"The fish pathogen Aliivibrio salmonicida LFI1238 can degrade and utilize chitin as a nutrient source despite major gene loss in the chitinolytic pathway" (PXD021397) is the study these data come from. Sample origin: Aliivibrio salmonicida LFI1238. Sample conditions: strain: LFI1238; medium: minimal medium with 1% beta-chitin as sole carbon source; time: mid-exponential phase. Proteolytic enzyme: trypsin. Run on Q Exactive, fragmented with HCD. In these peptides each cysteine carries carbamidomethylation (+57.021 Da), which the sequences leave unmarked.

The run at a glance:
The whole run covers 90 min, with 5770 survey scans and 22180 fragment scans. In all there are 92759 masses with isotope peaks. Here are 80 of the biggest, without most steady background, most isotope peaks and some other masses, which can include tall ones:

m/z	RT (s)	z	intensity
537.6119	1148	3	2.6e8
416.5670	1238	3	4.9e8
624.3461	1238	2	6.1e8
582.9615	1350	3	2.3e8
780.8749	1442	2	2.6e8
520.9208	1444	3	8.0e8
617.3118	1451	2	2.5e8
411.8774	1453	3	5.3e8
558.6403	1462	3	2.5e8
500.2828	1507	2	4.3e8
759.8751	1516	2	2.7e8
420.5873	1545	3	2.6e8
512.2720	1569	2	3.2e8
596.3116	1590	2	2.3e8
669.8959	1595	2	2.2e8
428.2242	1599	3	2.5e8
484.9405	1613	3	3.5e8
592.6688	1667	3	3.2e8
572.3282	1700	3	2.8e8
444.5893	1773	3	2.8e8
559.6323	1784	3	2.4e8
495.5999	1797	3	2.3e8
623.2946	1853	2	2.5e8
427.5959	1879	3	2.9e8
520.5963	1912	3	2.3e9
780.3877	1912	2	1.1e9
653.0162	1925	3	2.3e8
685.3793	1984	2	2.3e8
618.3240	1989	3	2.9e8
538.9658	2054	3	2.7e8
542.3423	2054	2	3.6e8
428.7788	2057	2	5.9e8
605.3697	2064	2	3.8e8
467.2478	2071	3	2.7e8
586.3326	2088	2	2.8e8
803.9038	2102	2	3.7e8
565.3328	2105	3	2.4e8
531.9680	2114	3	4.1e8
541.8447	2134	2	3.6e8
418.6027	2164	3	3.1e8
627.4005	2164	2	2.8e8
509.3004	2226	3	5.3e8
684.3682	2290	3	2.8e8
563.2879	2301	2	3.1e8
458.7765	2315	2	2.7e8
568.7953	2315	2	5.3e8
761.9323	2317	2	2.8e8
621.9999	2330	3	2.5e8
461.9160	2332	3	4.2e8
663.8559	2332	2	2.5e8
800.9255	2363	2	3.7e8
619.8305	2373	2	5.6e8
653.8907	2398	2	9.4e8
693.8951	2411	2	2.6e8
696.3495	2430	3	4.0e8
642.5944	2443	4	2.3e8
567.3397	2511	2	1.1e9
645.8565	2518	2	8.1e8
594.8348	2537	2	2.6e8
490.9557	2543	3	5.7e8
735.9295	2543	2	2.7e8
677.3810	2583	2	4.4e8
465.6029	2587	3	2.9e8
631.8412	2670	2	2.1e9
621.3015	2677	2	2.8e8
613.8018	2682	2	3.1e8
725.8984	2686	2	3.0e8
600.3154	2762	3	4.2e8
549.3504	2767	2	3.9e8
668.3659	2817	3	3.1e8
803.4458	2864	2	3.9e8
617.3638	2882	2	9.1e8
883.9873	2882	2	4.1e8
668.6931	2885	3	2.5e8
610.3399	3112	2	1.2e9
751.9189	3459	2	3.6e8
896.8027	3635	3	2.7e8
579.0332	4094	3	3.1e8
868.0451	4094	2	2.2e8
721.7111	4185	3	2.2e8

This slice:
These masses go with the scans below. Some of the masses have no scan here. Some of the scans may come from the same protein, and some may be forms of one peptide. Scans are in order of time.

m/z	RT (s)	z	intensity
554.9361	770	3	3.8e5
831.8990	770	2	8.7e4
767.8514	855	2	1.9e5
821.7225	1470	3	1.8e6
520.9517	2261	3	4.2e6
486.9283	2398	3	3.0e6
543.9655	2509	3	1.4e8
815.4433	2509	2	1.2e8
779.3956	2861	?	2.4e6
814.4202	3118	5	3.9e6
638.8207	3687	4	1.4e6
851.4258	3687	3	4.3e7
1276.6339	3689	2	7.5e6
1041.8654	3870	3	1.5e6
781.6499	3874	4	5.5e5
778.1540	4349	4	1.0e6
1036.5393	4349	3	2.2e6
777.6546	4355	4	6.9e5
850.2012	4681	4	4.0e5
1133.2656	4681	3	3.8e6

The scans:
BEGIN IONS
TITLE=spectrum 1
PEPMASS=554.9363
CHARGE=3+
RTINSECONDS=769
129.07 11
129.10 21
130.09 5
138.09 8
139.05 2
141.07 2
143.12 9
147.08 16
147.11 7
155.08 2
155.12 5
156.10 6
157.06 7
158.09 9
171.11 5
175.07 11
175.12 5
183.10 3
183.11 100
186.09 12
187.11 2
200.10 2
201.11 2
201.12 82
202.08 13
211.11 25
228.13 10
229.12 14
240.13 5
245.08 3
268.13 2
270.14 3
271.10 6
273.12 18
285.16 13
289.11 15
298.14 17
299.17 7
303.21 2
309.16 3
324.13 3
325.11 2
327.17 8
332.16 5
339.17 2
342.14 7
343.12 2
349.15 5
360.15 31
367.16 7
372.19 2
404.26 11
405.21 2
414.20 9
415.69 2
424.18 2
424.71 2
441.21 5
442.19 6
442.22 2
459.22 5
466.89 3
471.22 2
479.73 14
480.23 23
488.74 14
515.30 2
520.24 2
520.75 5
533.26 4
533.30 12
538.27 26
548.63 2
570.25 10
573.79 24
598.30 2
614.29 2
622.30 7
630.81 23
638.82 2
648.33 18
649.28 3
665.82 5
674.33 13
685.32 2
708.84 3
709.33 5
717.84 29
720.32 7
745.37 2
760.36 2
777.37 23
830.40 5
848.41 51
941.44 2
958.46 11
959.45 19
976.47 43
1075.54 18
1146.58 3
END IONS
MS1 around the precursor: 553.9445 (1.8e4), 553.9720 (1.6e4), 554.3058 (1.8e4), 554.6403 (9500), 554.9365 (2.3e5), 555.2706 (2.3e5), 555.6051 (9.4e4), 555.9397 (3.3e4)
Candidate sequences: {"EVSSNAVQAEDETRK": "99%"}
Source protein: Methyl-accepting chemotaxis protein (VSAL_II0170, B6EQF2)
Annotation: 129.10 [y1-H2O], 130.09 [y1-NH3], 143.12 [int. AV-CO], 147.08 [int. SS-CO], 147.11 [y1], 157.06 [int. SS-H2O], 158.09 [int. NA-CO], 171.11 [int. AV], 175.07 [int. SS], 186.09 [int. NA], 187.11 [int. VS], 200.10 [int. QA], 201.12 [a2], 202.08 [int. SN], 211.11 [b2-H2O], 228.13 [int. VQ], 229.12 [b2], 245.08 [int. ED], 271.10 [int. SSN-H2O], 273.12 [int. SNA], 285.16 [int. NAV], 289.11 [int. SSN], 298.14 [b3-H2O], 299.17 [int. AVQ], 303.21 [y2], 360.15 [int. SSNA], 372.19 [int. SNAV], 404.26 [y3], 424.71 [y7^2], 479.73 [y8-H2O^2], 480.23 [y8-NH3^2], 488.74 [y8^2], 515.30 [y4-H2O], 533.30 [y4], 538.27 [y9^2], 570.25 [b6-H2O], 573.79 [y10^2], 622.30 [y11-NH3^2], 630.81 [y11^2], 648.33 [y5], 665.82 [y12-NH3^2], 674.33 [y12^2], 708.84 [y13-H2O^2], 709.33 [y13-NH3^2], 717.84 [y13^2], 777.37 [y6], 830.40 [y7-H2O], 848.41 [y7], 958.46 [y8-H2O], 959.45 [y8-NH3], 976.47 [y8], 1075.54 [y9], 1146.58 [y10]

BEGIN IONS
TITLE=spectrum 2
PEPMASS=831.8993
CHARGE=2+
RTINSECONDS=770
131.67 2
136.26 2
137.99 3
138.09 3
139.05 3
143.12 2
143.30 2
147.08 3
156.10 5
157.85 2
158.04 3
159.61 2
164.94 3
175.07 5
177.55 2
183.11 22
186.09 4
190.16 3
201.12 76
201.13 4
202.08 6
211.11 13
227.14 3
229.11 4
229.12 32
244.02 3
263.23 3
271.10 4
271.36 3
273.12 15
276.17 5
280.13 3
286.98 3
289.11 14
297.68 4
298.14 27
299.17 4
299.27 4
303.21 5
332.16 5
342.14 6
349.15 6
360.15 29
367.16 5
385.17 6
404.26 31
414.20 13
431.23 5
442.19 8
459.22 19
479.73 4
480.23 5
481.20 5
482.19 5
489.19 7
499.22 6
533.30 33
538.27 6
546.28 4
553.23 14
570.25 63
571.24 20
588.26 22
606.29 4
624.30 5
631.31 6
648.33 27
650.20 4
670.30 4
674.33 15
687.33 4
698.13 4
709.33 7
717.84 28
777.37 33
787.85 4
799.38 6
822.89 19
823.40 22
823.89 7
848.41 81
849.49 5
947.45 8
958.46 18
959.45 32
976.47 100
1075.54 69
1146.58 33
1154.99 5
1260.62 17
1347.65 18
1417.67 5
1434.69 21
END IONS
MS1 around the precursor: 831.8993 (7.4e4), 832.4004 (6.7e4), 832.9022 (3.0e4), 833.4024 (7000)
Same neutral mass as scan 1, in a different charge state and at about the same time. Shared peaks include that scan's y6, y7, y8, y9, y9^2, y10, y12^2 and y13^2.
Candidate sequences: {"EVSSNAVQAEDETRK": "99%"}
Source protein: Methyl-accepting chemotaxis protein (VSAL_II0170, B6EQF2)
Annotation: 147.08 [int. SS-CO], 175.07 [int. SS], 186.09 [int. NA], 201.12 [a2], 202.08 [int. SN], 211.11 [b2-H2O], 229.12 [b2], 271.10 [int. SSN-H2O], 273.12 [int. SNA], 289.11 [int. SSN], 298.14 [b3-H2O], 299.17 [int. AVQ], 303.21 [y2], 360.15 [int. SSNA], 385.17 [b4-H2O], 404.26 [y3], 479.73 [y8-H2O^2], 480.23 [y8-NH3^2], 499.22 [b5-H2O], 533.30 [y4], 538.27 [y9^2], 570.25 [b6-H2O], 571.24 [b6-NH3], 588.26 [b6], 648.33 [y5], 670.30 [b7-NH3], 674.33 [y12^2], 687.33 [b7], 709.33 [y13-NH3^2], 717.84 [y13^2], 777.37 [y6], 822.89 [precursor-H2O^2], 823.40 [precursor-NH3^2], 848.41 [y7], 958.46 [y8-H2O], 959.45 [y8-NH3], 976.47 [y8], 1075.54 [y9], 1146.58 [y10], 1260.62 [y11], 1347.65 [y12], 1417.67 [y13-NH3], 1434.69 [y13]

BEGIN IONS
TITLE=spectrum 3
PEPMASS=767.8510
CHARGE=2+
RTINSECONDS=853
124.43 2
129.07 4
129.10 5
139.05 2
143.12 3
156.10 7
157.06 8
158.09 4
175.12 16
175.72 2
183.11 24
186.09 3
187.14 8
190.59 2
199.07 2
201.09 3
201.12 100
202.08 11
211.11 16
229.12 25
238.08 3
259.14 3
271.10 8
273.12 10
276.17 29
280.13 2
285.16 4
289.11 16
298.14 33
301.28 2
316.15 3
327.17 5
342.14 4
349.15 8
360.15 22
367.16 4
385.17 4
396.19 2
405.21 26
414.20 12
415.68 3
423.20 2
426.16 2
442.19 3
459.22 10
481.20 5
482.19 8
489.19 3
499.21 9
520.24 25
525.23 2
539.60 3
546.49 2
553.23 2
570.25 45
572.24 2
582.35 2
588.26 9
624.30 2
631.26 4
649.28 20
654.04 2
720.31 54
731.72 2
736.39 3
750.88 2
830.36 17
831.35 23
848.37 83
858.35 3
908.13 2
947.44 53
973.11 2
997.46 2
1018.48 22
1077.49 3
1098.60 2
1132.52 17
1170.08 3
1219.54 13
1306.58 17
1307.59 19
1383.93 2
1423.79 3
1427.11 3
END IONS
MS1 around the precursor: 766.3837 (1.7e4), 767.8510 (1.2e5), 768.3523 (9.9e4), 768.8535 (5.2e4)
Relative to scan 2, this peptide measures about 128.10 Da lighter. The peaks in common include scan 2's b2 and b6. Moved by the same mass: that scan's y2 to 175.12 (y1 here), y3 to 276.17 (y2 here), y4 to 405.21 (y3 here), y5 to 520.24 (y4 here), y6 to 649.28 (y5 here).
Candidate sequences: {"EVSSNAVQAEDETR": "99%"}
Source protein: Methyl-accepting chemotaxis protein (VSAL_II0170, B6EQF2)
Annotation: 158.09 [y1-NH3], 175.12 [y1], 186.09 [int. NA], 201.09 [int. AE], 201.12 [a2], 202.08 [int. SN], 211.11 [b2-H2O], 229.12 [b2], 259.14 [y2-NH3], 271.10 [int. SSN-H2O], 273.12 [int. SNA], 276.17 [y2], 285.16 [int. NAV], 289.11 [int. SSN], 298.14 [b3-H2O], 316.15 [b3], 360.15 [int. SSNA], 385.17 [b4-H2O], 405.21 [y3], 415.68 [y7-H2O^2], 499.21 [b5-H2O], 520.24 [y4], 570.25 [b6-H2O], 588.26 [b6], 631.26 [y5-H2O], 649.28 [y5], 720.31 [y6], 830.36 [y7-H2O], 831.35 [y7-NH3], 848.37 [y7], 947.44 [y8], 997.46 [b10-H2O], 1018.48 [y9], 1132.52 [y10], 1219.54 [y11], 1306.58 [y12], 1307.59 [y12 13C]

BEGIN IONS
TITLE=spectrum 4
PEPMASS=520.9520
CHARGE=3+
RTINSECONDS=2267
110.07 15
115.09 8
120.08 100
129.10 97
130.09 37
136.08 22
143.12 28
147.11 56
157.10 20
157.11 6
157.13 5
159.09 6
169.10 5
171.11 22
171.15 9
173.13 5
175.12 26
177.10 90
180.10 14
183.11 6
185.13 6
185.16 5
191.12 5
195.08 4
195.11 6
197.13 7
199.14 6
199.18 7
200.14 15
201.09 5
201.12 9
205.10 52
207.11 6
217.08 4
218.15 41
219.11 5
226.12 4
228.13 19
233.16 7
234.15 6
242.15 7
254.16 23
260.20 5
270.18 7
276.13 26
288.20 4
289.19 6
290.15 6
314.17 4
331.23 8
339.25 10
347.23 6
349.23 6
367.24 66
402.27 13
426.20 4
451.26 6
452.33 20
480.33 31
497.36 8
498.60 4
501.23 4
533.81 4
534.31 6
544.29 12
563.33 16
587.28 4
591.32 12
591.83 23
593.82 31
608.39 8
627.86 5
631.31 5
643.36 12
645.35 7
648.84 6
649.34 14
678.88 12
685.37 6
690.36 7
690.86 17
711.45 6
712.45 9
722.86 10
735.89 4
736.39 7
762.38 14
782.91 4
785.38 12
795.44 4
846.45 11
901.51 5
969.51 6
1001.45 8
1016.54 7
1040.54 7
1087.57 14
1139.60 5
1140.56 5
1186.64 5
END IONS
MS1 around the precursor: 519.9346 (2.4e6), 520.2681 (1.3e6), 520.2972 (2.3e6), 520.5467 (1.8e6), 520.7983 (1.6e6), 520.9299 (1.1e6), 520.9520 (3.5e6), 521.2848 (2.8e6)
Candidate sequences: {"GFAVVADEVRN(deam)LAAK": "98%"}
Source protein: Methyl-accepting chemotaxis protein (VSAL_II0170, B6EQF2)
Annotation: 120.08 [imm F], 129.10 [y1-H2O], 130.09 [y1-NH3], 147.11 [y1], 177.10 [a2], 200.14 [y2-H2O], 201.12 [y2-NH3], 205.10 [b2], 218.15 [y2], 270.18 [int. AVV], 276.13 [b3], 289.19 [y3], 402.27 [y4], 451.26 [y8^2], 544.29 [y10^2], 593.82 [y11^2], 643.36 [y12^2], 678.88 [y13^2], 901.51 [y8], 1016.54 [y9], 1087.57 [y10], 1186.64 [y11]

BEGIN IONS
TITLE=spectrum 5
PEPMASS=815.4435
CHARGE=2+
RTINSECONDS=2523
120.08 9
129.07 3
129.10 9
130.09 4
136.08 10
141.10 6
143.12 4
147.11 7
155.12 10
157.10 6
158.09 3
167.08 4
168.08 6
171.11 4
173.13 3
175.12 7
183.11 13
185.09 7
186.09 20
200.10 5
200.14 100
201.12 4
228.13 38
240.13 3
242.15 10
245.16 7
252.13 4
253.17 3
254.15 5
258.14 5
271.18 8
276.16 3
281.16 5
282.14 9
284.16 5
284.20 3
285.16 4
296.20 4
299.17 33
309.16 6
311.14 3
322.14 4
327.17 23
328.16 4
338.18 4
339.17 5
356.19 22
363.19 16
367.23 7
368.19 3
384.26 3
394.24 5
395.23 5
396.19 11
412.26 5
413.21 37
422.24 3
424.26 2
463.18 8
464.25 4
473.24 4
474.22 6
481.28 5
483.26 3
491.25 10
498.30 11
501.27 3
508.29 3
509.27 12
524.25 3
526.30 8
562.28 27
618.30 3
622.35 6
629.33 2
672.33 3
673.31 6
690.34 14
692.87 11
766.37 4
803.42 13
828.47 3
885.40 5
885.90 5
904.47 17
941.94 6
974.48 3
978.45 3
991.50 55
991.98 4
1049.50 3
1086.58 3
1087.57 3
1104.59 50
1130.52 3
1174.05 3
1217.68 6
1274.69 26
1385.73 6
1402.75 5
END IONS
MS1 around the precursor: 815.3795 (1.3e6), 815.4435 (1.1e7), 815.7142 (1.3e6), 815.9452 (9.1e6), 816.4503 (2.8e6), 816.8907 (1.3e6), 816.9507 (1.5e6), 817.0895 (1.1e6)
Candidate sequences: {"NIQGIISTLQAQSEK": "99%"}
Source protein: Methyl-accepting chemotaxis protein (VSAL_II0170, B6EQF2)
Annotation: 129.10 [y1-H2O], 130.09 [y1-NH3], 143.12 [int. GI-CO], 147.11 [y1], 158.09 [int. QG-CO], 171.11 [int. GI], 173.13 [int. IS-CO], 183.11 [int. IS-H2O], 186.09 [int. QG], 200.10 [int. QA], 200.14 [a2], 201.12 [int. IS], 228.13 [b2], 242.15 [int. IQ], 258.14 [y2-H2O], 276.16 [y2], 284.20 [int. GII], 299.17 [int. IQG], 338.18 [b3-H2O], 339.17 [b3-NH3], 356.19 [b3], 363.19 [y3], 396.19 [b4-NH3], 412.26 [int. IQGI], 413.21 [b4], 473.24 [y4-H2O], 474.22 [y4-NH3], 491.25 [y4], 498.30 [a5], 508.29 [b5-H2O], 509.27 [b5-NH3], 526.30 [b5], 562.28 [y5], 622.35 [b6-NH3], 672.33 [y6-H2O], 673.31 [y6-NH3], 690.34 [y6], 692.87 [y13-H2O^2], 803.42 [y7], 904.47 [y8], 974.48 [y9-NH3], 991.50 [y9], 1086.58 [y10-H2O], 1087.57 [y10-NH3], 1104.59 [y10], 1217.68 [y11], 1274.69 [y12], 1385.73 [y13-NH3], 1402.75 [y13]

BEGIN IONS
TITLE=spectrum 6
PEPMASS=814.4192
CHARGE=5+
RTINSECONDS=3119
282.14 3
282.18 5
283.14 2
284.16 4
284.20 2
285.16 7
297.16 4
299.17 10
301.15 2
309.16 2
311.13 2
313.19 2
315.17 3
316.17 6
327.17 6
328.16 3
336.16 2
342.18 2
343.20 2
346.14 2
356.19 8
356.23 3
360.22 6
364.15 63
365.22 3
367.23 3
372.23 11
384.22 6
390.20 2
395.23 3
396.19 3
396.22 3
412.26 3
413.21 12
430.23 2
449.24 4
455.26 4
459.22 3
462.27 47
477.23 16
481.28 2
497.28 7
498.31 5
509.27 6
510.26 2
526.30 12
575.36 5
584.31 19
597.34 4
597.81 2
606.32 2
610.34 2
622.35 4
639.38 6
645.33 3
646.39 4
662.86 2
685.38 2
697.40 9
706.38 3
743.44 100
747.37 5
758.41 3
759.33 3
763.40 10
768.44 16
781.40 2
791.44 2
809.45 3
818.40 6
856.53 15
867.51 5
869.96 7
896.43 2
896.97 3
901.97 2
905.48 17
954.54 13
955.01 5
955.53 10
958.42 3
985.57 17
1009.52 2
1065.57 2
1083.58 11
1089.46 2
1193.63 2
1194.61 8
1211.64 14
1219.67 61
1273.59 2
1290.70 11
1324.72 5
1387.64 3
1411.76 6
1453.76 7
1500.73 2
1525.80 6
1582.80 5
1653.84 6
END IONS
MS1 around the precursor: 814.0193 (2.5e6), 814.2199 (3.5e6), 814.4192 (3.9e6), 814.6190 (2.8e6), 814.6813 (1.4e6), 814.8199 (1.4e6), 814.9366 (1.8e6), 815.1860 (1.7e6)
Candidate sequences: {"NIQGIISTLQAQSEKANDNMVANVNSIQESVALSHNVK selected as M+3": "30%", "NIQGIISTLQAQSEKANDN(deam)MVANVNSIQESVALSHNVK selected as M+2": "25%", "NIQGIISTLQAQSEKAN(deam)DNMVANVNSIQESVALSHNVK selected as M+2": "25%", "NIQGIISTLQ(deam)AQSEKANDNMVANVNSIQESVALSHNVK selected as M+2": "5%"}
Source protein: Methyl-accepting chemotaxis protein (VSAL_II0170, B6EQF2)
Annotation under the best match: 283.14 [int. VNS-H2O], 284.20 [int. GII], 285.16 [int. VAN], 297.16 [int. NSI-H2O], 299.17 [int. IQG], 301.15 [int. VNS], 313.19 [int. LQA], 315.17 [int. NSI], 328.16 [int. QAQ], 343.20 [y3-NH3], 356.19 [b3], 360.22 [y3], 384.22 [int. VANV], 396.19 [b4-NH3], 412.26 [int. IQGI], 413.21 [b4], 430.23 [int. STLQ], 497.28 [y4], 498.31 [a5], 509.27 [y14^3], 526.30 [b5], 584.31 [y5], 597.81 [y11-NH3^2], 606.32 [y11^2], 622.35 [b6-NH3], 639.38 [b6], 662.86 [y12^2], 697.40 [y6], 706.38 [y13^2], 763.40 [y14^2], 768.44 [y7], 809.45 [b8-H2O], 867.51 [y8], 869.96 [y16^2], 896.97 [y17-NH3^2], 905.48 [y17^2], 954.54 [y9], 955.01 [y18^2], 1065.57 [y10-H2O], 1083.58 [y10], 1193.63 [y11-H2O], 1194.61 [y11-NH3], 1211.64 [y11], 1324.72 [y12], 1411.76 [y13], 1525.80 [y14]

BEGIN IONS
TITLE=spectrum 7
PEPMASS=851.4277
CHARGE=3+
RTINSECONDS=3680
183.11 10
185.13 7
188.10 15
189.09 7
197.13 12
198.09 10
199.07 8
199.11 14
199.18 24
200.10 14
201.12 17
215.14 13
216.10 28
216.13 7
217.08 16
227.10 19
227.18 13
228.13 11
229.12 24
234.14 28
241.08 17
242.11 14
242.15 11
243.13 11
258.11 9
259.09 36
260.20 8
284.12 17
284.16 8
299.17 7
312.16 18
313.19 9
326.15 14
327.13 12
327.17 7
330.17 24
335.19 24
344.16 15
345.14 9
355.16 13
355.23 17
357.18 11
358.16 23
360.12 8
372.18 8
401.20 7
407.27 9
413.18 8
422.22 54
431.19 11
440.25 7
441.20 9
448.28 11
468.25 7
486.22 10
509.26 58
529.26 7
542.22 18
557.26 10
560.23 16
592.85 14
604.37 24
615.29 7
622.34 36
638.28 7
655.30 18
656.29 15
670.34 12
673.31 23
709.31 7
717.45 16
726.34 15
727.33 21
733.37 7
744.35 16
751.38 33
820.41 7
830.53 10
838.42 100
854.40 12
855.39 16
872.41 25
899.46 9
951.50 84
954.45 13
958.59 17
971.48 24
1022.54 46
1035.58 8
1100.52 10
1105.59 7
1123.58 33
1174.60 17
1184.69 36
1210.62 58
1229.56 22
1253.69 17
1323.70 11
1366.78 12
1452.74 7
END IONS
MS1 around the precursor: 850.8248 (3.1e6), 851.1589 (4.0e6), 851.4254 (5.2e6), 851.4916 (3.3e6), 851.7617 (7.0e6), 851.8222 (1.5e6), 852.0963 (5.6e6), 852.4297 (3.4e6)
Candidate sequences: {"NTQSELAQVEEISTAISELSSTSK": "99%"}
Source protein: Methyl-accepting chemotaxis protein (VSAL_II0170, B6EQF2)
Annotation: 183.11 [int. IS-H2O], 185.13 [int. LA], 188.10 [a2], 189.09 [int. ST], 198.09 [b2-H2O], 199.07 [b2-NH3], 200.10 [int. AQ], 201.12 [int. IS], 215.14 [int. EL-CO], 216.10 [b2], 216.13 [y2-H2O], 217.08 [int. SE], 228.13 [int. QV], 229.12 [int. VE], 234.14 [y2], 241.08 [int. EE-H2O], 243.13 [int. EL], 259.09 [int. EE], 299.17 [int. AQV], 312.16 [int. SEL-H2O], 313.19 [int. LAQ], 326.15 [b3-H2O], 327.13 [b3-NH3], 330.17 [int. SEL], 335.19 [y3], 344.16 [b3], 345.14 [int. QSE], 357.18 [int. QVE], 358.16 [int. VEE], 372.18 [int. EEI], 401.20 [int. SELA], 413.18 [b4-H2O], 422.22 [y4], 431.19 [b4], 486.22 [int. QVEE], 509.26 [y5], 542.22 [b5-H2O], 560.23 [b5], 622.34 [y6], 655.30 [b6-H2O], 656.29 [b6-NH3], 673.31 [b6], 726.34 [b7-H2O], 727.33 [b7-NH3], 733.37 [y7-H2O], 744.35 [b7], 751.38 [y7], 820.41 [y8-H2O], 838.42 [y8], 854.40 [b8-H2O], 855.39 [b8-NH3], 872.41 [b8], 951.50 [y9], 954.45 [b9-NH3], 971.48 [b9], 1022.54 [y10], 1100.52 [b10], 1123.58 [y11], 1210.62 [y12], 1229.56 [b11], 1323.70 [y13], 1452.74 [y14]
Likely also present: LLQITDTHLFALPEGALLGVSTLK (3+), giving 227.18 [b2], 260.20 [y2], 355.23 [b3], 448.28 [y4], 604.37 [y6], 717.45 [y7], 830.53 [y8], 958.59 [y10], 1035.58 [b9], 1184.69 [y12], 1253.69 [b11], 1366.78 [b12]

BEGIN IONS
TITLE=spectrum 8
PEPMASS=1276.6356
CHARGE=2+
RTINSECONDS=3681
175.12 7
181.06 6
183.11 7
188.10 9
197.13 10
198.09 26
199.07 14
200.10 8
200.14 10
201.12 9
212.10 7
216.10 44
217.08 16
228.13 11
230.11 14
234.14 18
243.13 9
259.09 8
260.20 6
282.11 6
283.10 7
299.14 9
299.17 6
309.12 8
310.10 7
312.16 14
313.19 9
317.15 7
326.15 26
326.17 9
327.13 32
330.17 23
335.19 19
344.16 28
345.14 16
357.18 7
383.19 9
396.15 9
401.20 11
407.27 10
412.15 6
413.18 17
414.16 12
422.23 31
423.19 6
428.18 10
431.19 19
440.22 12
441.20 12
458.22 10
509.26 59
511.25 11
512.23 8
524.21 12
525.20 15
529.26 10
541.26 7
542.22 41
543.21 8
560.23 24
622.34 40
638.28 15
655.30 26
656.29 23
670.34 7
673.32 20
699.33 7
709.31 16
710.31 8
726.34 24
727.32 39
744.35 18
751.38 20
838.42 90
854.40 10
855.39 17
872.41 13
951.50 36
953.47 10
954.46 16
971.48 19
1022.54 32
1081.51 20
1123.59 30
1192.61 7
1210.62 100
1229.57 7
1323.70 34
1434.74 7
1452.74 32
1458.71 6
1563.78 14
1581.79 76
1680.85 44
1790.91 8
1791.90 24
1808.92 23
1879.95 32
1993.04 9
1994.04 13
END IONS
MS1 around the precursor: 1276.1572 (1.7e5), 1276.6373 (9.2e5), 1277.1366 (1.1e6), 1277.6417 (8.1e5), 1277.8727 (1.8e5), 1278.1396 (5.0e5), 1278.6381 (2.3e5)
Same neutral mass as scan 7, in a different charge state and at about the same time. Recurring here: that scan's y7, y8, y9, y10, y11, y12, y13 and y14.
Candidate sequences: {"NTQSELAQVEEISTAISELSSTSK": "99%"}
Source protein: Methyl-accepting chemotaxis protein (VSAL_II0170, B6EQF2)
Annotation: 183.11 [int. IS-H2O], 188.10 [a2], 198.09 [b2-H2O], 199.07 [b2-NH3], 200.10 [int. AQ], 200.14 [int. QV-CO], 201.12 [int. IS], 212.10 [int. TQ-H2O], 216.10 [b2], 217.08 [int. SE], 228.13 [int. QV], 230.11 [int. TQ], 234.14 [y2], 243.13 [int. EL], 259.09 [int. EE], 299.14 [int. TQS-H2O], 299.17 [int. AQV], 312.16 [int. SEL-H2O], 313.19 [int. LAQ], 317.15 [int. TQS], 326.15 [b3-H2O], 327.13 [b3-NH3], 330.17 [int. SEL], 335.19 [y3], 344.16 [b3], 345.14 [int. QSE], 357.18 [int. QVE], 401.20 [int. SELA], 413.18 [b4-H2O], 414.16 [b4-NH3], 422.23 [y4], 431.19 [b4], 458.22 [int. QSEL], 509.26 [y5], 542.22 [b5-H2O], 543.21 [b5-NH3], 560.23 [b5], 622.34 [y6], 655.30 [b6-H2O], 656.29 [b6-NH3], 673.32 [b6], 726.34 [b7-H2O], 727.32 [b7-NH3], 744.35 [b7], 751.38 [y7], 838.42 [y8], 854.40 [b8-H2O], 855.39 [b8-NH3], 872.41 [b8], 951.50 [y9], 953.47 [b9-H2O], 954.46 [b9-NH3], 971.48 [b9], 1022.54 [y10], 1123.59 [y11], 1192.61 [y12-H2O], 1210.62 [y12], 1229.57 [b11], 1323.70 [y13], 1434.74 [y14-H2O], 1452.74 [y14], 1563.78 [y15-H2O], 1581.79 [y15], 1680.85 [y16], 1790.91 [y17-H2O], 1791.90 [y17-NH3], 1808.92 [y17], 1879.95 [y18], 1993.04 [y19], 1994.04 [y19 13C]

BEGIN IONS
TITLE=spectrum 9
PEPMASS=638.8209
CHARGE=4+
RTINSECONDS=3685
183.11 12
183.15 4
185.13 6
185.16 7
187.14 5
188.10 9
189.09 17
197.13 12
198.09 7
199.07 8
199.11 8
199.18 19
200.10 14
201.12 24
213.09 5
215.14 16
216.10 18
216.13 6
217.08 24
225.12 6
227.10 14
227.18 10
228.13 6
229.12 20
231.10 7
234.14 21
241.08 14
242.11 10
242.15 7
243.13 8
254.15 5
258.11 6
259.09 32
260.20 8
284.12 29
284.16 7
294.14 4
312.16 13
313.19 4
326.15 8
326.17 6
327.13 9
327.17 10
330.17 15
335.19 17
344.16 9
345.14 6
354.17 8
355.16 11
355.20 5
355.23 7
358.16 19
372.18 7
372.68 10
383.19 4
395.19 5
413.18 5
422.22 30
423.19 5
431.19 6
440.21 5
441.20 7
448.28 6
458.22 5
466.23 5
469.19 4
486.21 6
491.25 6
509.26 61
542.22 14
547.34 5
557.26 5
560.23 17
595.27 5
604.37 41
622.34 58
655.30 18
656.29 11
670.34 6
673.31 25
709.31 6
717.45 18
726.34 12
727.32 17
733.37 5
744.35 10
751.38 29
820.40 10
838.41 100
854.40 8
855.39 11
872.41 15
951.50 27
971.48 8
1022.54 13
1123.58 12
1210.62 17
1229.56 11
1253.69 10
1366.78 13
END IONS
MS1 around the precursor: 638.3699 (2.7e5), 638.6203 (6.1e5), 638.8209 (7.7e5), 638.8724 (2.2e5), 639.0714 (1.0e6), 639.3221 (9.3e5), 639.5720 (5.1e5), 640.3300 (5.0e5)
Same neutral mass as scan 8, in a different charge state and at about the same time. The peaks in common include that scan's y5, y6, y7, y8, y9, y10, y11 and y12.
Candidate sequences: {"NTQSELAQVEEISTAISELSSTSK": "99%"}
Source protein: Methyl-accepting chemotaxis protein (VSAL_II0170, B6EQF2)
Annotation: 183.11 [int. IS-H2O], 185.13 [int. LA], 188.10 [a2], 189.09 [int. ST], 198.09 [b2-H2O], 199.07 [b2-NH3], 200.10 [int. AQ], 201.12 [int. IS], 215.14 [int. EL-CO], 216.10 [b2], 216.13 [y2-H2O], 217.08 [int. SE], 225.12 [int. EL-H2O], 228.13 [int. QV], 229.12 [int. VE], 231.10 [int. EE-CO], 234.14 [y2], 241.08 [int. EE-H2O], 243.13 [int. EL], 259.09 [int. EE], 312.16 [int. SEL-H2O], 313.19 [int. LAQ], 326.15 [b3-H2O], 327.13 [b3-NH3], 330.17 [int. SEL], 335.19 [y3], 344.16 [b3], 345.14 [int. QSE], 354.17 [int. EEI-H2O], 358.16 [int. VEE], 372.18 [int. EEI], 413.18 [b4-H2O], 422.22 [y4], 431.19 [b4], 458.22 [int. QSEL], 491.25 [y5-H2O], 509.26 [y5], 542.22 [b5-H2O], 560.23 [b5], 622.34 [y6], 655.30 [b6-H2O], 656.29 [b6-NH3], 673.31 [b6], 726.34 [b7-H2O], 727.32 [b7-NH3], 733.37 [y7-H2O], 744.35 [b7], 751.38 [y7], 820.40 [y8-H2O], 838.41 [y8], 854.40 [b8-H2O], 855.39 [b8-NH3], 872.41 [b8], 951.50 [y9], 971.48 [b9], 1022.54 [y10], 1123.58 [y11], 1210.62 [y12], 1229.56 [b11]
Likely also present: LLQITDTHLFALPEGALLGVSTLK (4+), giving 227.18 [b2], 260.20 [y2], 355.23 [b3], 448.28 [y4], 547.34 [y5], 604.37 [y6], 717.45 [y7], 1253.69 [b11], 1366.78 [b12]

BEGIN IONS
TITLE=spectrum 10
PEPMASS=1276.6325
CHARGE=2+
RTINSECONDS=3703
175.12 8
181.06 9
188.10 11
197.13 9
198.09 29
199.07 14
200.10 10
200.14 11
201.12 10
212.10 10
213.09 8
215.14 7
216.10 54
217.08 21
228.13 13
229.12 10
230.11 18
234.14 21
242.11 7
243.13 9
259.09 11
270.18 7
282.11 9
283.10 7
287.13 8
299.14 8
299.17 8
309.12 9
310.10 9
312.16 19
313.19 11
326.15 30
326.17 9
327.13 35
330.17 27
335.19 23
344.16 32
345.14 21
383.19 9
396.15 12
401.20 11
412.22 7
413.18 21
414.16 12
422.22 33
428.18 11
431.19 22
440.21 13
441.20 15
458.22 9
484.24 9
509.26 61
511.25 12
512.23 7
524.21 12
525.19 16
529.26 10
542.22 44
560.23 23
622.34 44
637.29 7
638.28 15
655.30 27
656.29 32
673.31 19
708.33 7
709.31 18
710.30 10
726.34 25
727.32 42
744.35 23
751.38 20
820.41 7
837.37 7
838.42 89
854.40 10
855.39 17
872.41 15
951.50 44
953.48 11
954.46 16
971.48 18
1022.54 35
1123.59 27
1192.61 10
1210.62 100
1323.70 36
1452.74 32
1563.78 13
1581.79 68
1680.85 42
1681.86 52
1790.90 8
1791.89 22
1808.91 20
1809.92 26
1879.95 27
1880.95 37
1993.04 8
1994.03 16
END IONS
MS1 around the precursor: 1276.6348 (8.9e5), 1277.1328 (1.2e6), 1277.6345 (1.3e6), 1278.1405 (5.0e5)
The same neutral mass as scan 9, at another charge and at about the same time. The peaks in common include scan 9's y5, y6, y7, y8, y9, y10, y11 and y12.
Candidate sequences: {"NTQSELAQVEEISTAISELSSTSK": "99%"}
Source protein: Methyl-accepting chemotaxis protein (VSAL_II0170, B6EQF2)
Annotation: 188.10 [a2], 198.09 [b2-H2O], 199.07 [b2-NH3], 200.10 [int. AQ], 200.14 [int. QV-CO], 201.12 [int. IS], 212.10 [int. TQ-H2O], 215.14 [int. EL-CO], 216.10 [b2], 217.08 [int. SE], 228.13 [int. QV], 229.12 [int. VE], 230.11 [int. TQ], 234.14 [y2], 243.13 [int. EL], 259.09 [int. EE], 299.17 [int. AQV], 312.16 [int. SEL-H2O], 313.19 [int. LAQ], 326.15 [b3-H2O], 327.13 [b3-NH3], 330.17 [int. SEL], 335.19 [y3], 344.16 [b3], 345.14 [int. QSE], 401.20 [int. SELA], 413.18 [b4-H2O], 414.16 [b4-NH3], 422.22 [y4], 431.19 [b4], 458.22 [int. QSEL], 509.26 [y5], 542.22 [b5-H2O], 560.23 [b5], 622.34 [y6], 655.30 [b6-H2O], 656.29 [b6-NH3], 673.31 [b6], 726.34 [b7-H2O], 727.32 [b7-NH3], 744.35 [b7], 751.38 [y7], 820.41 [y8-H2O], 838.42 [y8], 854.40 [b8-H2O], 855.39 [b8-NH3], 872.41 [b8], 951.50 [y9], 954.46 [b9-NH3], 971.48 [b9], 1022.54 [y10], 1123.59 [y11], 1192.61 [y12-H2O], 1210.62 [y12], 1323.70 [y13], 1452.74 [y14], 1563.78 [y15-H2O], 1581.79 [y15], 1680.85 [y16], 1681.86 [y16 13C], 1790.90 [y17-H2O], 1791.89 [y17-NH3], 1808.91 [y17], 1809.92 [y17 13C], 1879.95 [y18], 1880.95 [y18 13C], 1993.04 [y19], 1994.03 [y19 13C]

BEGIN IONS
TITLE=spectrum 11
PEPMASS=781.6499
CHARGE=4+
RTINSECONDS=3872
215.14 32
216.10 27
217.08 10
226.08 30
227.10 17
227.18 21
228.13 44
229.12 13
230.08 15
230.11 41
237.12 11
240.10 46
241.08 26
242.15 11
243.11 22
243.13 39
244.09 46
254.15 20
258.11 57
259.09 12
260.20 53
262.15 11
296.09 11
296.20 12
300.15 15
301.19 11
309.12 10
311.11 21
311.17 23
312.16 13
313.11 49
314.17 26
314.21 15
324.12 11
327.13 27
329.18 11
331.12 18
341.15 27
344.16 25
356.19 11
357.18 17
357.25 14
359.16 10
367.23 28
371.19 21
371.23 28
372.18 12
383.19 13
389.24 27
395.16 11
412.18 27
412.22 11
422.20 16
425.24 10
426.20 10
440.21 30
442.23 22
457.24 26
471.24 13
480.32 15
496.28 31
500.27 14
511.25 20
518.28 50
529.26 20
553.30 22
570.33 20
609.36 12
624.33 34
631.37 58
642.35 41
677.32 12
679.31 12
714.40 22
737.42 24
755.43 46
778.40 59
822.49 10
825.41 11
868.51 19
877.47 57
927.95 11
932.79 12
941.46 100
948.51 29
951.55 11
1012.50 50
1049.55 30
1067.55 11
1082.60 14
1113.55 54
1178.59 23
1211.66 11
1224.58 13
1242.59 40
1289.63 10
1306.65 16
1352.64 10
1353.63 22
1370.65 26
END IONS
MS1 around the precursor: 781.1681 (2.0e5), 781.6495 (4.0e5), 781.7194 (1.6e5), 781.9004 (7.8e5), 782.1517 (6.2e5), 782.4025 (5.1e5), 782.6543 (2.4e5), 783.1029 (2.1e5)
Candidate sequences: {"ALEQSILLTQNINESVQETAYM(ox)IEELK": "99%"}
Source protein: Methyl-accepting chemotaxis protein (VSAL_II0170, B6EQF2)
Annotation: 260.20 [y2], 296.20 [int. SIL-H2O], 311.17 [int. QSI-H2O], 313.11 [int. NES-H2O], 314.17 [b3], 314.21 [int. SIL], 329.18 [int. QSI], 331.12 [int. NES], 341.15 [int. QET-H2O], 344.16 [int. TQN], 356.19 [int. QNI], 357.18 [int. INE], 359.16 [int. QET], 371.19 [int. LEQ], 371.23 [y3-H2O], 372.18 [int. IEE], 389.24 [y3], 442.23 [b4], 457.24 [int. LTQN], 471.24 [y7^2], 500.27 [y4-H2O], 511.25 [b5-H2O], 518.28 [y4], 529.26 [b5], 624.33 [b6-H2O], 631.37 [y5], 642.35 [b6], 714.40 [y6-CH4SO], 737.42 [b7-H2O], 755.43 [b7], 778.40 [y6], 868.51 [b8], 877.47 [y7-CH4SO], 941.46 [y7], 948.51 [y8-CH4SO], 951.55 [b9-H2O], 1012.50 [y8], 1049.55 [y9-CH4SO], 1113.55 [y9], 1178.59 [y10-CH4SO], 1211.66 [b11], 1224.58 [y10-H2O], 1242.59 [y10], 1306.65 [y11-CH4SO], 1352.64 [y11-H2O], 1353.63 [y11-NH3], 1370.65 [y11]

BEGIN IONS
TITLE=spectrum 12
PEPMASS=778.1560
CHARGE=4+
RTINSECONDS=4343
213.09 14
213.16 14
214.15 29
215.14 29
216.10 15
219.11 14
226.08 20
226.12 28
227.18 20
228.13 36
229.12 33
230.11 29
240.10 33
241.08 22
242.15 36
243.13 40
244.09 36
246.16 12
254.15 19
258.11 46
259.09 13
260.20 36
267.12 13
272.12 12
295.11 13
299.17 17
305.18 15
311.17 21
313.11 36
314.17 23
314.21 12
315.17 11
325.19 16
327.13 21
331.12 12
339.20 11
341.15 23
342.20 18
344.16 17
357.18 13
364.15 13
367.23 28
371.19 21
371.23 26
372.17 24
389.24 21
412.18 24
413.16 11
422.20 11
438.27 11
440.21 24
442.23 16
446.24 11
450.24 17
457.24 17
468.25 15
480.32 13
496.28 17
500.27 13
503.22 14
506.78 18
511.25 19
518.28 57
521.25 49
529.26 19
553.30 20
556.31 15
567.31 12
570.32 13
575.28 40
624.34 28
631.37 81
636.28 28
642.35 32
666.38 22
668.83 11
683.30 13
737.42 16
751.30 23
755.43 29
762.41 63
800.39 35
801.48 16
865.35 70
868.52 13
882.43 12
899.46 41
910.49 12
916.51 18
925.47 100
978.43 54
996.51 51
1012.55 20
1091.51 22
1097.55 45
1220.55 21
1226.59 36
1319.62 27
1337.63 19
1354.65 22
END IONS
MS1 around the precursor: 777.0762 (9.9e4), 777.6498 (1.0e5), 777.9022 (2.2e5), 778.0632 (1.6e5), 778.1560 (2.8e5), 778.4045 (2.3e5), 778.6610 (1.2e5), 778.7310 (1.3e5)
Candidate sequences: {"ALEQSILLTQNINESVQETAYMIEELK selected as M+2": "95%"}
Source protein: Methyl-accepting chemotaxis protein (VSAL_II0170, B6EQF2)
Annotation: 260.20 [y2], 313.11 [int. NES-H2O], 314.17 [b3], 314.21 [int. SIL], 315.17 [int. SVQ], 331.12 [int. NES], 344.16 [int. TQN], 357.18 [int. INE], 371.19 [int. LEQ], 371.23 [y3-H2O], 372.17 [int. IEE], 389.24 [y3], 442.23 [b4], 457.24 [int. LTQN], 500.27 [y4-H2O], 503.22 [int. MIEE], 511.25 [b5-H2O], 518.28 [y4], 529.26 [b5], 624.34 [b6-H2O], 631.37 [y5], 642.35 [b6], 668.83 [y11-H2O^2], 737.42 [b7-H2O], 755.43 [b7], 762.41 [y6], 868.52 [b8], 925.47 [y7], 996.51 [y8], 1097.55 [y9], 1226.59 [y10], 1337.63 [y11-NH3], 1354.65 [y11]

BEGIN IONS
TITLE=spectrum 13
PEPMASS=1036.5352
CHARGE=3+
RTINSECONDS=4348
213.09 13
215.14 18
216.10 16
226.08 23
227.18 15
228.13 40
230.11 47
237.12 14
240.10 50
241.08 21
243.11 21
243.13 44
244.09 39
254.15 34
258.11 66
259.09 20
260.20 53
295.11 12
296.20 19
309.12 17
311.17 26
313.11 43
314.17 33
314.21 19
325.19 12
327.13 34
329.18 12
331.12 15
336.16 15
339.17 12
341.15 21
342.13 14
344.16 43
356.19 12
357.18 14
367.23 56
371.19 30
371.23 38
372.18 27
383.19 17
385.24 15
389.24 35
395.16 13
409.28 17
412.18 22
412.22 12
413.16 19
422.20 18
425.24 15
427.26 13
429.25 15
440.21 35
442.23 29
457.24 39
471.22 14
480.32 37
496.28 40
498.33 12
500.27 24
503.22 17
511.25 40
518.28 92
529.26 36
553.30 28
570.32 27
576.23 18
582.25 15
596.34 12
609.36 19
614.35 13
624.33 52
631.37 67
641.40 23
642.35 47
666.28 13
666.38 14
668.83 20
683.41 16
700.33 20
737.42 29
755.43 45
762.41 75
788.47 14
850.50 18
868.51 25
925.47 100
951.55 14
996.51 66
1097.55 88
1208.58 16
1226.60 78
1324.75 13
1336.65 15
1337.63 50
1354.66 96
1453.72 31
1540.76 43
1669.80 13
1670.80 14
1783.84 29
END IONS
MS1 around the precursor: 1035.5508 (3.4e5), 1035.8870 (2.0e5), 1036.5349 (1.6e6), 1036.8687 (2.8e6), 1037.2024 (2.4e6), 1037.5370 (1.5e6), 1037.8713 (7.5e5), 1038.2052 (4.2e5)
Against scan 11, this peptide measures about 15.99 Da lighter. Shared peaks include that scan's b5, b6, b7, b8, y2, y3, y4 and y5. Shifted by that mass: scan 11's y6 to 762.41, y7 to 925.47, y8 to 996.51, y9 to 1097.55, y10 to 1226.60.
Candidate sequences: {"ALEQSILLTQNINESVQETAYMIEELK": "99%"}
Source protein: Methyl-accepting chemotaxis protein (VSAL_II0170, B6EQF2)
Annotation: 215.14 [int. LT], 216.10 [int. QS], 226.08 [int. NE-H2O], 227.18 [int. IL], 228.13 [int. NI], 230.11 [int. TQ], 240.10 [int. EQ-H2O], 241.08 [int. EE-H2O], 243.11 [int. QN], 243.13 [int. LE], 244.09 [int. NE], 258.11 [int. EQ], 259.09 [int. EE], 260.20 [y2], 295.11 [int. YM], 296.20 [int. SIL-H2O], 311.17 [int. QSI-H2O], 313.11 [int. NES-H2O], 314.17 [b3], 314.21 [int. SIL], 329.18 [int. QSI], 331.12 [int. NES], 336.16 [int. TAY], 339.17 [int. INE-H2O], 344.16 [int. TQN], 356.19 [int. QNI], 357.18 [int. INE], 371.19 [int. LEQ], 371.23 [y3-H2O], 372.18 [int. IEE], 389.24 [y3], 442.23 [b4], 457.24 [int. LTQN], 471.22 [int. NINE], 500.27 [y4-H2O], 503.22 [int. MIEE], 511.25 [b5-H2O], 518.28 [y4], 529.26 [b5], 614.35 [a6], 624.33 [b6-H2O], 631.37 [y5], 642.35 [b6], 668.83 [y11-H2O^2], 737.42 [b7-H2O], 755.43 [b7], 762.41 [y6], 850.50 [b8-H2O], 868.51 [b8], 925.47 [y7], 951.55 [b9-H2O], 996.51 [y8], 1097.55 [y9], 1208.58 [y10-H2O], 1226.60 [y10], 1324.75 [b12], 1336.65 [y11-H2O], 1337.63 [y11-NH3], 1354.66 [y11], 1453.72 [y12], 1540.76 [y13], 1669.80 [y14], 1670.80 [y14 13C], 1783.84 [y15]

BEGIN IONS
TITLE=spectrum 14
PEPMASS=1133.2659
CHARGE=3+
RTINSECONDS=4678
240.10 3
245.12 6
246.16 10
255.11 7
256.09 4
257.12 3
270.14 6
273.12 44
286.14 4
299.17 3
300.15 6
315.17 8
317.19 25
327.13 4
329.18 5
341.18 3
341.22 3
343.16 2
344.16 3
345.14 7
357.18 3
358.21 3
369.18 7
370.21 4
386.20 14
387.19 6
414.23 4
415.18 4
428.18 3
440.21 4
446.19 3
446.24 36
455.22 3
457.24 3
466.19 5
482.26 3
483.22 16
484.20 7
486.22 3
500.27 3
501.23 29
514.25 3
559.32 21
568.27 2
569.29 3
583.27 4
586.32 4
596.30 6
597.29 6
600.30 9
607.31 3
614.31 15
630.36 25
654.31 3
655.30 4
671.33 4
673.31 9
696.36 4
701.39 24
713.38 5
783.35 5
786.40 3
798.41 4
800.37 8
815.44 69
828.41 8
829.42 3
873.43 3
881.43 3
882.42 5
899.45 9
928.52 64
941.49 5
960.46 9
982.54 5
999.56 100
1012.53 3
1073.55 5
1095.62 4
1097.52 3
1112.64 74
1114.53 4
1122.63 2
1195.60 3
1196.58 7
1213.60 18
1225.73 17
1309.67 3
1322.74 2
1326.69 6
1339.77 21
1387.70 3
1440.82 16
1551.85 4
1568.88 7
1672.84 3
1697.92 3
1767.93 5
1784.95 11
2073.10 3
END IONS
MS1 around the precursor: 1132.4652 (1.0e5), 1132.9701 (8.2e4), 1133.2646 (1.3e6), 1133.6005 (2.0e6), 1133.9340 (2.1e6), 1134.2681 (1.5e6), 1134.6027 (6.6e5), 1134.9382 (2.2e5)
Candidate sequences: {"NSAIDIGEVTNVISSISEQTNLLALNAAIEAAR": "99%"}
Source protein: Methyl-accepting chemotaxis protein (VSAL_II0170, B6EQF2)
Annotation: 245.12 [a3], 246.16 [y2], 255.11 [b3-H2O], 256.09 [b3-NH3], 257.12 [int. NAA], 273.12 [b3], 286.14 [int. DIG], 299.17 [int. ALN], 300.15 [int. AID], 315.17 [int. VTN], 317.19 [y3], 327.13 [int. SEQ-H2O], 329.18 [int. TNL], 341.22 [int. NLL], 344.16 [int. QTN], 345.14 [int. SEQ], 358.21 [a4], 369.18 [b4-NH3], 370.21 [int. ALNA], 386.20 [b4], 387.19 [int. SAID], 414.23 [int. VTNV], 415.18 [int. DIGE], 446.19 [int. SEQT], 446.24 [y4], 457.24 [int. QTNL], 483.22 [b5-H2O], 484.20 [b5-NH3], 501.23 [b5], 559.32 [y5], 586.32 [a6], 596.30 [b6-H2O], 597.29 [b6-NH3], 614.31 [b6], 630.36 [y6], 654.31 [b7-NH3], 671.33 [b7], 701.39 [y7], 783.35 [b8-NH3], 798.41 [y8-NH3], 800.37 [b8], 815.44 [y8], 881.43 [b9-H2O], 882.42 [b9-NH3], 899.45 [b9], 928.52 [y9], 982.54 [y10-NH3], 999.56 [y10], 1095.62 [y11-NH3], 1112.64 [y11], 1114.53 [b11], 1195.60 [b12-H2O], 1196.58 [b12-NH3], 1213.60 [b12], 1225.73 [y12], 1309.67 [b13-NH3], 1322.74 [y13-NH3], 1326.69 [b13], 1339.77 [y13], 1440.82 [y14], 1551.85 [y15-NH3], 1568.88 [y15], 1697.92 [y16], 1767.93 [y17-NH3], 1784.95 [y17]

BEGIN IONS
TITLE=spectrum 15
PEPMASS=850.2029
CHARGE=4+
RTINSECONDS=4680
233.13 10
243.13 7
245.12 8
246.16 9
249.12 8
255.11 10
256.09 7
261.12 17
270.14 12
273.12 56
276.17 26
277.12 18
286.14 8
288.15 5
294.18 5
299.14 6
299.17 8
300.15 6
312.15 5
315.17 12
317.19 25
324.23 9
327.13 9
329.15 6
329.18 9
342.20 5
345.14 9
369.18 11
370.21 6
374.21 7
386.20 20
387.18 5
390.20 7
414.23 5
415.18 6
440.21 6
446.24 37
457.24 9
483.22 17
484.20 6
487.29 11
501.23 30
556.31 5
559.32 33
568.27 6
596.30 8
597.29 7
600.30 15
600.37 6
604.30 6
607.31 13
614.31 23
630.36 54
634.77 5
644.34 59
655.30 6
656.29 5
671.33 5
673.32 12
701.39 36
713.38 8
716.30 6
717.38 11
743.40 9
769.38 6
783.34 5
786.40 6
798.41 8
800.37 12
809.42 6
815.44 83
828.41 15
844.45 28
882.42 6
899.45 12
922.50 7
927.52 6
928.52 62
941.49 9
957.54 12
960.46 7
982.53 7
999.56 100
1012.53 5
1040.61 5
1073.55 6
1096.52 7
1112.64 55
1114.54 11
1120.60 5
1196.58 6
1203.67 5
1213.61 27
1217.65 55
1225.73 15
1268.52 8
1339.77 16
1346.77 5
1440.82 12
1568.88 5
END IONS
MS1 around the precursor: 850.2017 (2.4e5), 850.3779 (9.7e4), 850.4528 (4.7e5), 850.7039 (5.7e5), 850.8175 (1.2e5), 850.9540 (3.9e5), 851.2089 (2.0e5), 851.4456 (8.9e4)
Same neutral mass as scan 14, at another charge and at about the same time. Shared peaks include that scan's y8, y9, y10, y11, y12, y13, y14 and y15.
Candidate sequences: {"NSAIDIGEVTNVISSISEQTNLLALNAAIEAAR": "99%"}
Source protein: Methyl-accepting chemotaxis protein (VSAL_II0170, B6EQF2)
Annotation: 243.13 [int. IE], 245.12 [a3], 246.16 [y2], 255.11 [b3-H2O], 256.09 [b3-NH3], 270.14 [int. ISS-H2O], 273.12 [b3], 286.14 [int. DIG], 288.15 [int. ISS], 299.17 [int. ALN], 300.15 [int. AID], 315.17 [int. VTN], 317.19 [y3], 327.13 [int. SEQ-H2O], 329.18 [int. TNL], 342.20 [int. IDI], 345.14 [int. SEQ], 369.18 [b4-NH3], 370.21 [int. ALNA], 386.20 [b4], 387.18 [int. SAID], 414.23 [int. VTNV], 415.18 [int. DIGE], 446.24 [y4], 457.24 [int. QTNL], 483.22 [b5-H2O], 484.20 [b5-NH3], 501.23 [b5], 559.32 [y5], 596.30 [b6-H2O], 597.29 [b6-NH3], 614.31 [b6], 630.36 [y6], 671.33 [b7], 701.39 [y7], 783.34 [b8-NH3], 798.41 [y8-NH3], 815.44 [y8], 882.42 [b9-NH3], 899.45 [b9], 928.52 [y9], 982.53 [y10-NH3], 999.56 [y10], 1096.52 [b11-H2O], 1112.64 [y11], 1114.54 [b11], 1196.58 [b12-NH3], 1213.61 [b12], 1225.73 [y12], 1339.77 [y13], 1440.82 [y14], 1568.88 [y15]

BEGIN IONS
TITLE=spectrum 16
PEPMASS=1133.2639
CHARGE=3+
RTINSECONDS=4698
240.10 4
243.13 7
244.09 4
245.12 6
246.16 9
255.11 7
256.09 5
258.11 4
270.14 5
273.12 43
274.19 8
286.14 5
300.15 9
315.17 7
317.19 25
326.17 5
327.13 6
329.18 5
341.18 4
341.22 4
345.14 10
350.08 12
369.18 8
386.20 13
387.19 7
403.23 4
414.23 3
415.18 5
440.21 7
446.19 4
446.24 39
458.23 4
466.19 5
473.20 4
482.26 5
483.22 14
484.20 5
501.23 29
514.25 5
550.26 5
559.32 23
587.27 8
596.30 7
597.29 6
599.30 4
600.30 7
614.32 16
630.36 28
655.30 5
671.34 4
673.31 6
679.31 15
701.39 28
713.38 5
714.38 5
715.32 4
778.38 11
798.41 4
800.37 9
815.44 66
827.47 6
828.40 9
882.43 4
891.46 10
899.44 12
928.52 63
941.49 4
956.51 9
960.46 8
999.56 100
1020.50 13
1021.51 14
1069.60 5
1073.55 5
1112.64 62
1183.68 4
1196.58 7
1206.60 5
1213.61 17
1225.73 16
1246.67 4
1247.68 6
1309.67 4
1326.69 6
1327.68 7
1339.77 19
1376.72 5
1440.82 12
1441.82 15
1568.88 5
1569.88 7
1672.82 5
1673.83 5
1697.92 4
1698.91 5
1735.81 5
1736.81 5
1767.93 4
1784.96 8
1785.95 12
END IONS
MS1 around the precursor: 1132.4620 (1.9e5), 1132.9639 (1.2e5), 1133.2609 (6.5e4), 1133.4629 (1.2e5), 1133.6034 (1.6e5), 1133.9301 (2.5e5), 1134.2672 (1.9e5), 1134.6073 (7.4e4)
The same precursor as scan 14 and at about the same time. Shared peaks include that scan's y10, y11, y12, y13, y14, y15, y16 and y17.
Candidate sequences: {"NSAIDIGEVTNVISSISEQTNLLALNAAIEAAR": "99%"}
Source protein: Methyl-accepting chemotaxis protein (VSAL_II0170, B6EQF2)
Annotation: 240.10 [int. EQ-H2O], 243.13 [int. IE], 245.12 [a3], 246.16 [y2], 255.11 [b3-H2O], 256.09 [b3-NH3], 258.11 [int. EQ], 273.12 [b3], 286.14 [int. DIG], 300.15 [int. AID], 315.17 [int. VTN], 317.19 [y3], 327.13 [int. SEQ-H2O], 329.18 [int. TNL], 341.22 [int. NLL], 345.14 [int. SEQ], 369.18 [b4-NH3], 386.20 [b4], 387.19 [int. SAID], 414.23 [int. VTNV], 415.18 [int. DIGE], 446.19 [int. SEQT], 446.24 [y4], 458.23 [int. ISEQ], 473.20 [int. EQTN], 483.22 [b5-H2O], 484.20 [b5-NH3], 501.23 [b5], 559.32 [y5], 596.30 [b6-H2O], 597.29 [b6-NH3], 614.32 [b6], 630.36 [y6], 671.34 [b7], 701.39 [y7], 798.41 [y8-NH3], 800.37 [b8], 815.44 [y8], 882.43 [b9-NH3], 899.44 [b9], 928.52 [y9], 999.56 [y10], 1112.64 [y11], 1196.58 [b12-NH3], 1213.61 [b12], 1225.73 [y12], 1309.67 [b13-NH3], 1326.69 [b13], 1339.77 [y13], 1440.82 [y14], 1441.82 [y14 13C], 1568.88 [y15], 1569.88 [y15 13C], 1697.92 [y16], 1698.91 [y16 13C], 1767.93 [y17-NH3], 1784.96 [y17], 1785.95 [y17 13C]

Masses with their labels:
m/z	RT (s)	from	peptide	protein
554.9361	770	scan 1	EVSSNAVQAEDETRK	Methyl-accepting chemotaxis protein (B6EQF2)
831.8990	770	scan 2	EVSSNAVQAEDETRK	Methyl-accepting chemotaxis protein (B6EQF2)
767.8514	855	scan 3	EVSSNAVQAEDETR	Methyl-accepting chemotaxis protein (B6EQF2)
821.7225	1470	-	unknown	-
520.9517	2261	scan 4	GFAVVADEVRN(deam)LAAK	Methyl-accepting chemotaxis protein (B6EQF2)
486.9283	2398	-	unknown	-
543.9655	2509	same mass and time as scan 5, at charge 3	NIQGIISTLQAQSEK	Methyl-accepting chemotaxis protein (B6EQF2)
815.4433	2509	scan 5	NIQGIISTLQAQSEK	Methyl-accepting chemotaxis protein (B6EQF2)
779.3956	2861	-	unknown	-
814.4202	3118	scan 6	NIQGIISTLQAQSEKANDNMVANVNSIQESVALSHNVK selected as M+3 (uncertain)	Methyl-accepting chemotaxis protein (B6EQF2)
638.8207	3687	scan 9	NTQSELAQVEEISTAISELSSTSK	Methyl-accepting chemotaxis protein (B6EQF2)
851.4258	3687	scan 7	NTQSELAQVEEISTAISELSSTSK	Methyl-accepting chemotaxis protein (B6EQF2)
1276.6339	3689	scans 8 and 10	NTQSELAQVEEISTAISELSSTSK	Methyl-accepting chemotaxis protein (B6EQF2)
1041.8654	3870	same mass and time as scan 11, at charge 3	ALEQSILLTQNINESVQETAYM(ox)IEELK	Methyl-accepting chemotaxis protein (B6EQF2)
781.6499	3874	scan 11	ALEQSILLTQNINESVQETAYM(ox)IEELK	Methyl-accepting chemotaxis protein (B6EQF2)
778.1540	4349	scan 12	ALEQSILLTQNINESVQETAYMIEELK selected as M+2	Methyl-accepting chemotaxis protein (B6EQF2)
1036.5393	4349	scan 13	ALEQSILLTQNINESVQETAYMIEELK	Methyl-accepting chemotaxis protein (B6EQF2)
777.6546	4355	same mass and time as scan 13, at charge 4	ALEQSILLTQNINESVQETAYMIEELK	Methyl-accepting chemotaxis protein (B6EQF2)
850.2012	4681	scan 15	NSAIDIGEVTNVISSISEQTNLLALNAAIEAAR	Methyl-accepting chemotaxis protein (B6EQF2)
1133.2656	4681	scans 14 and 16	NSAIDIGEVTNVISSISEQTNLLALNAAIEAAR	Methyl-accepting chemotaxis protein (B6EQF2)

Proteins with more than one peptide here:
- Scans 1, 2, 3, 4, 5, 6, 7, 8, 9, 10, 11, 12, 13, 14, 15 and 16: 8 peptides of Methyl-accepting chemotaxis protein (VSAL_II0170, B6EQF2). These scans cover residues 291-329, 340-399, 406-420 and 427-464 of its 543 residues.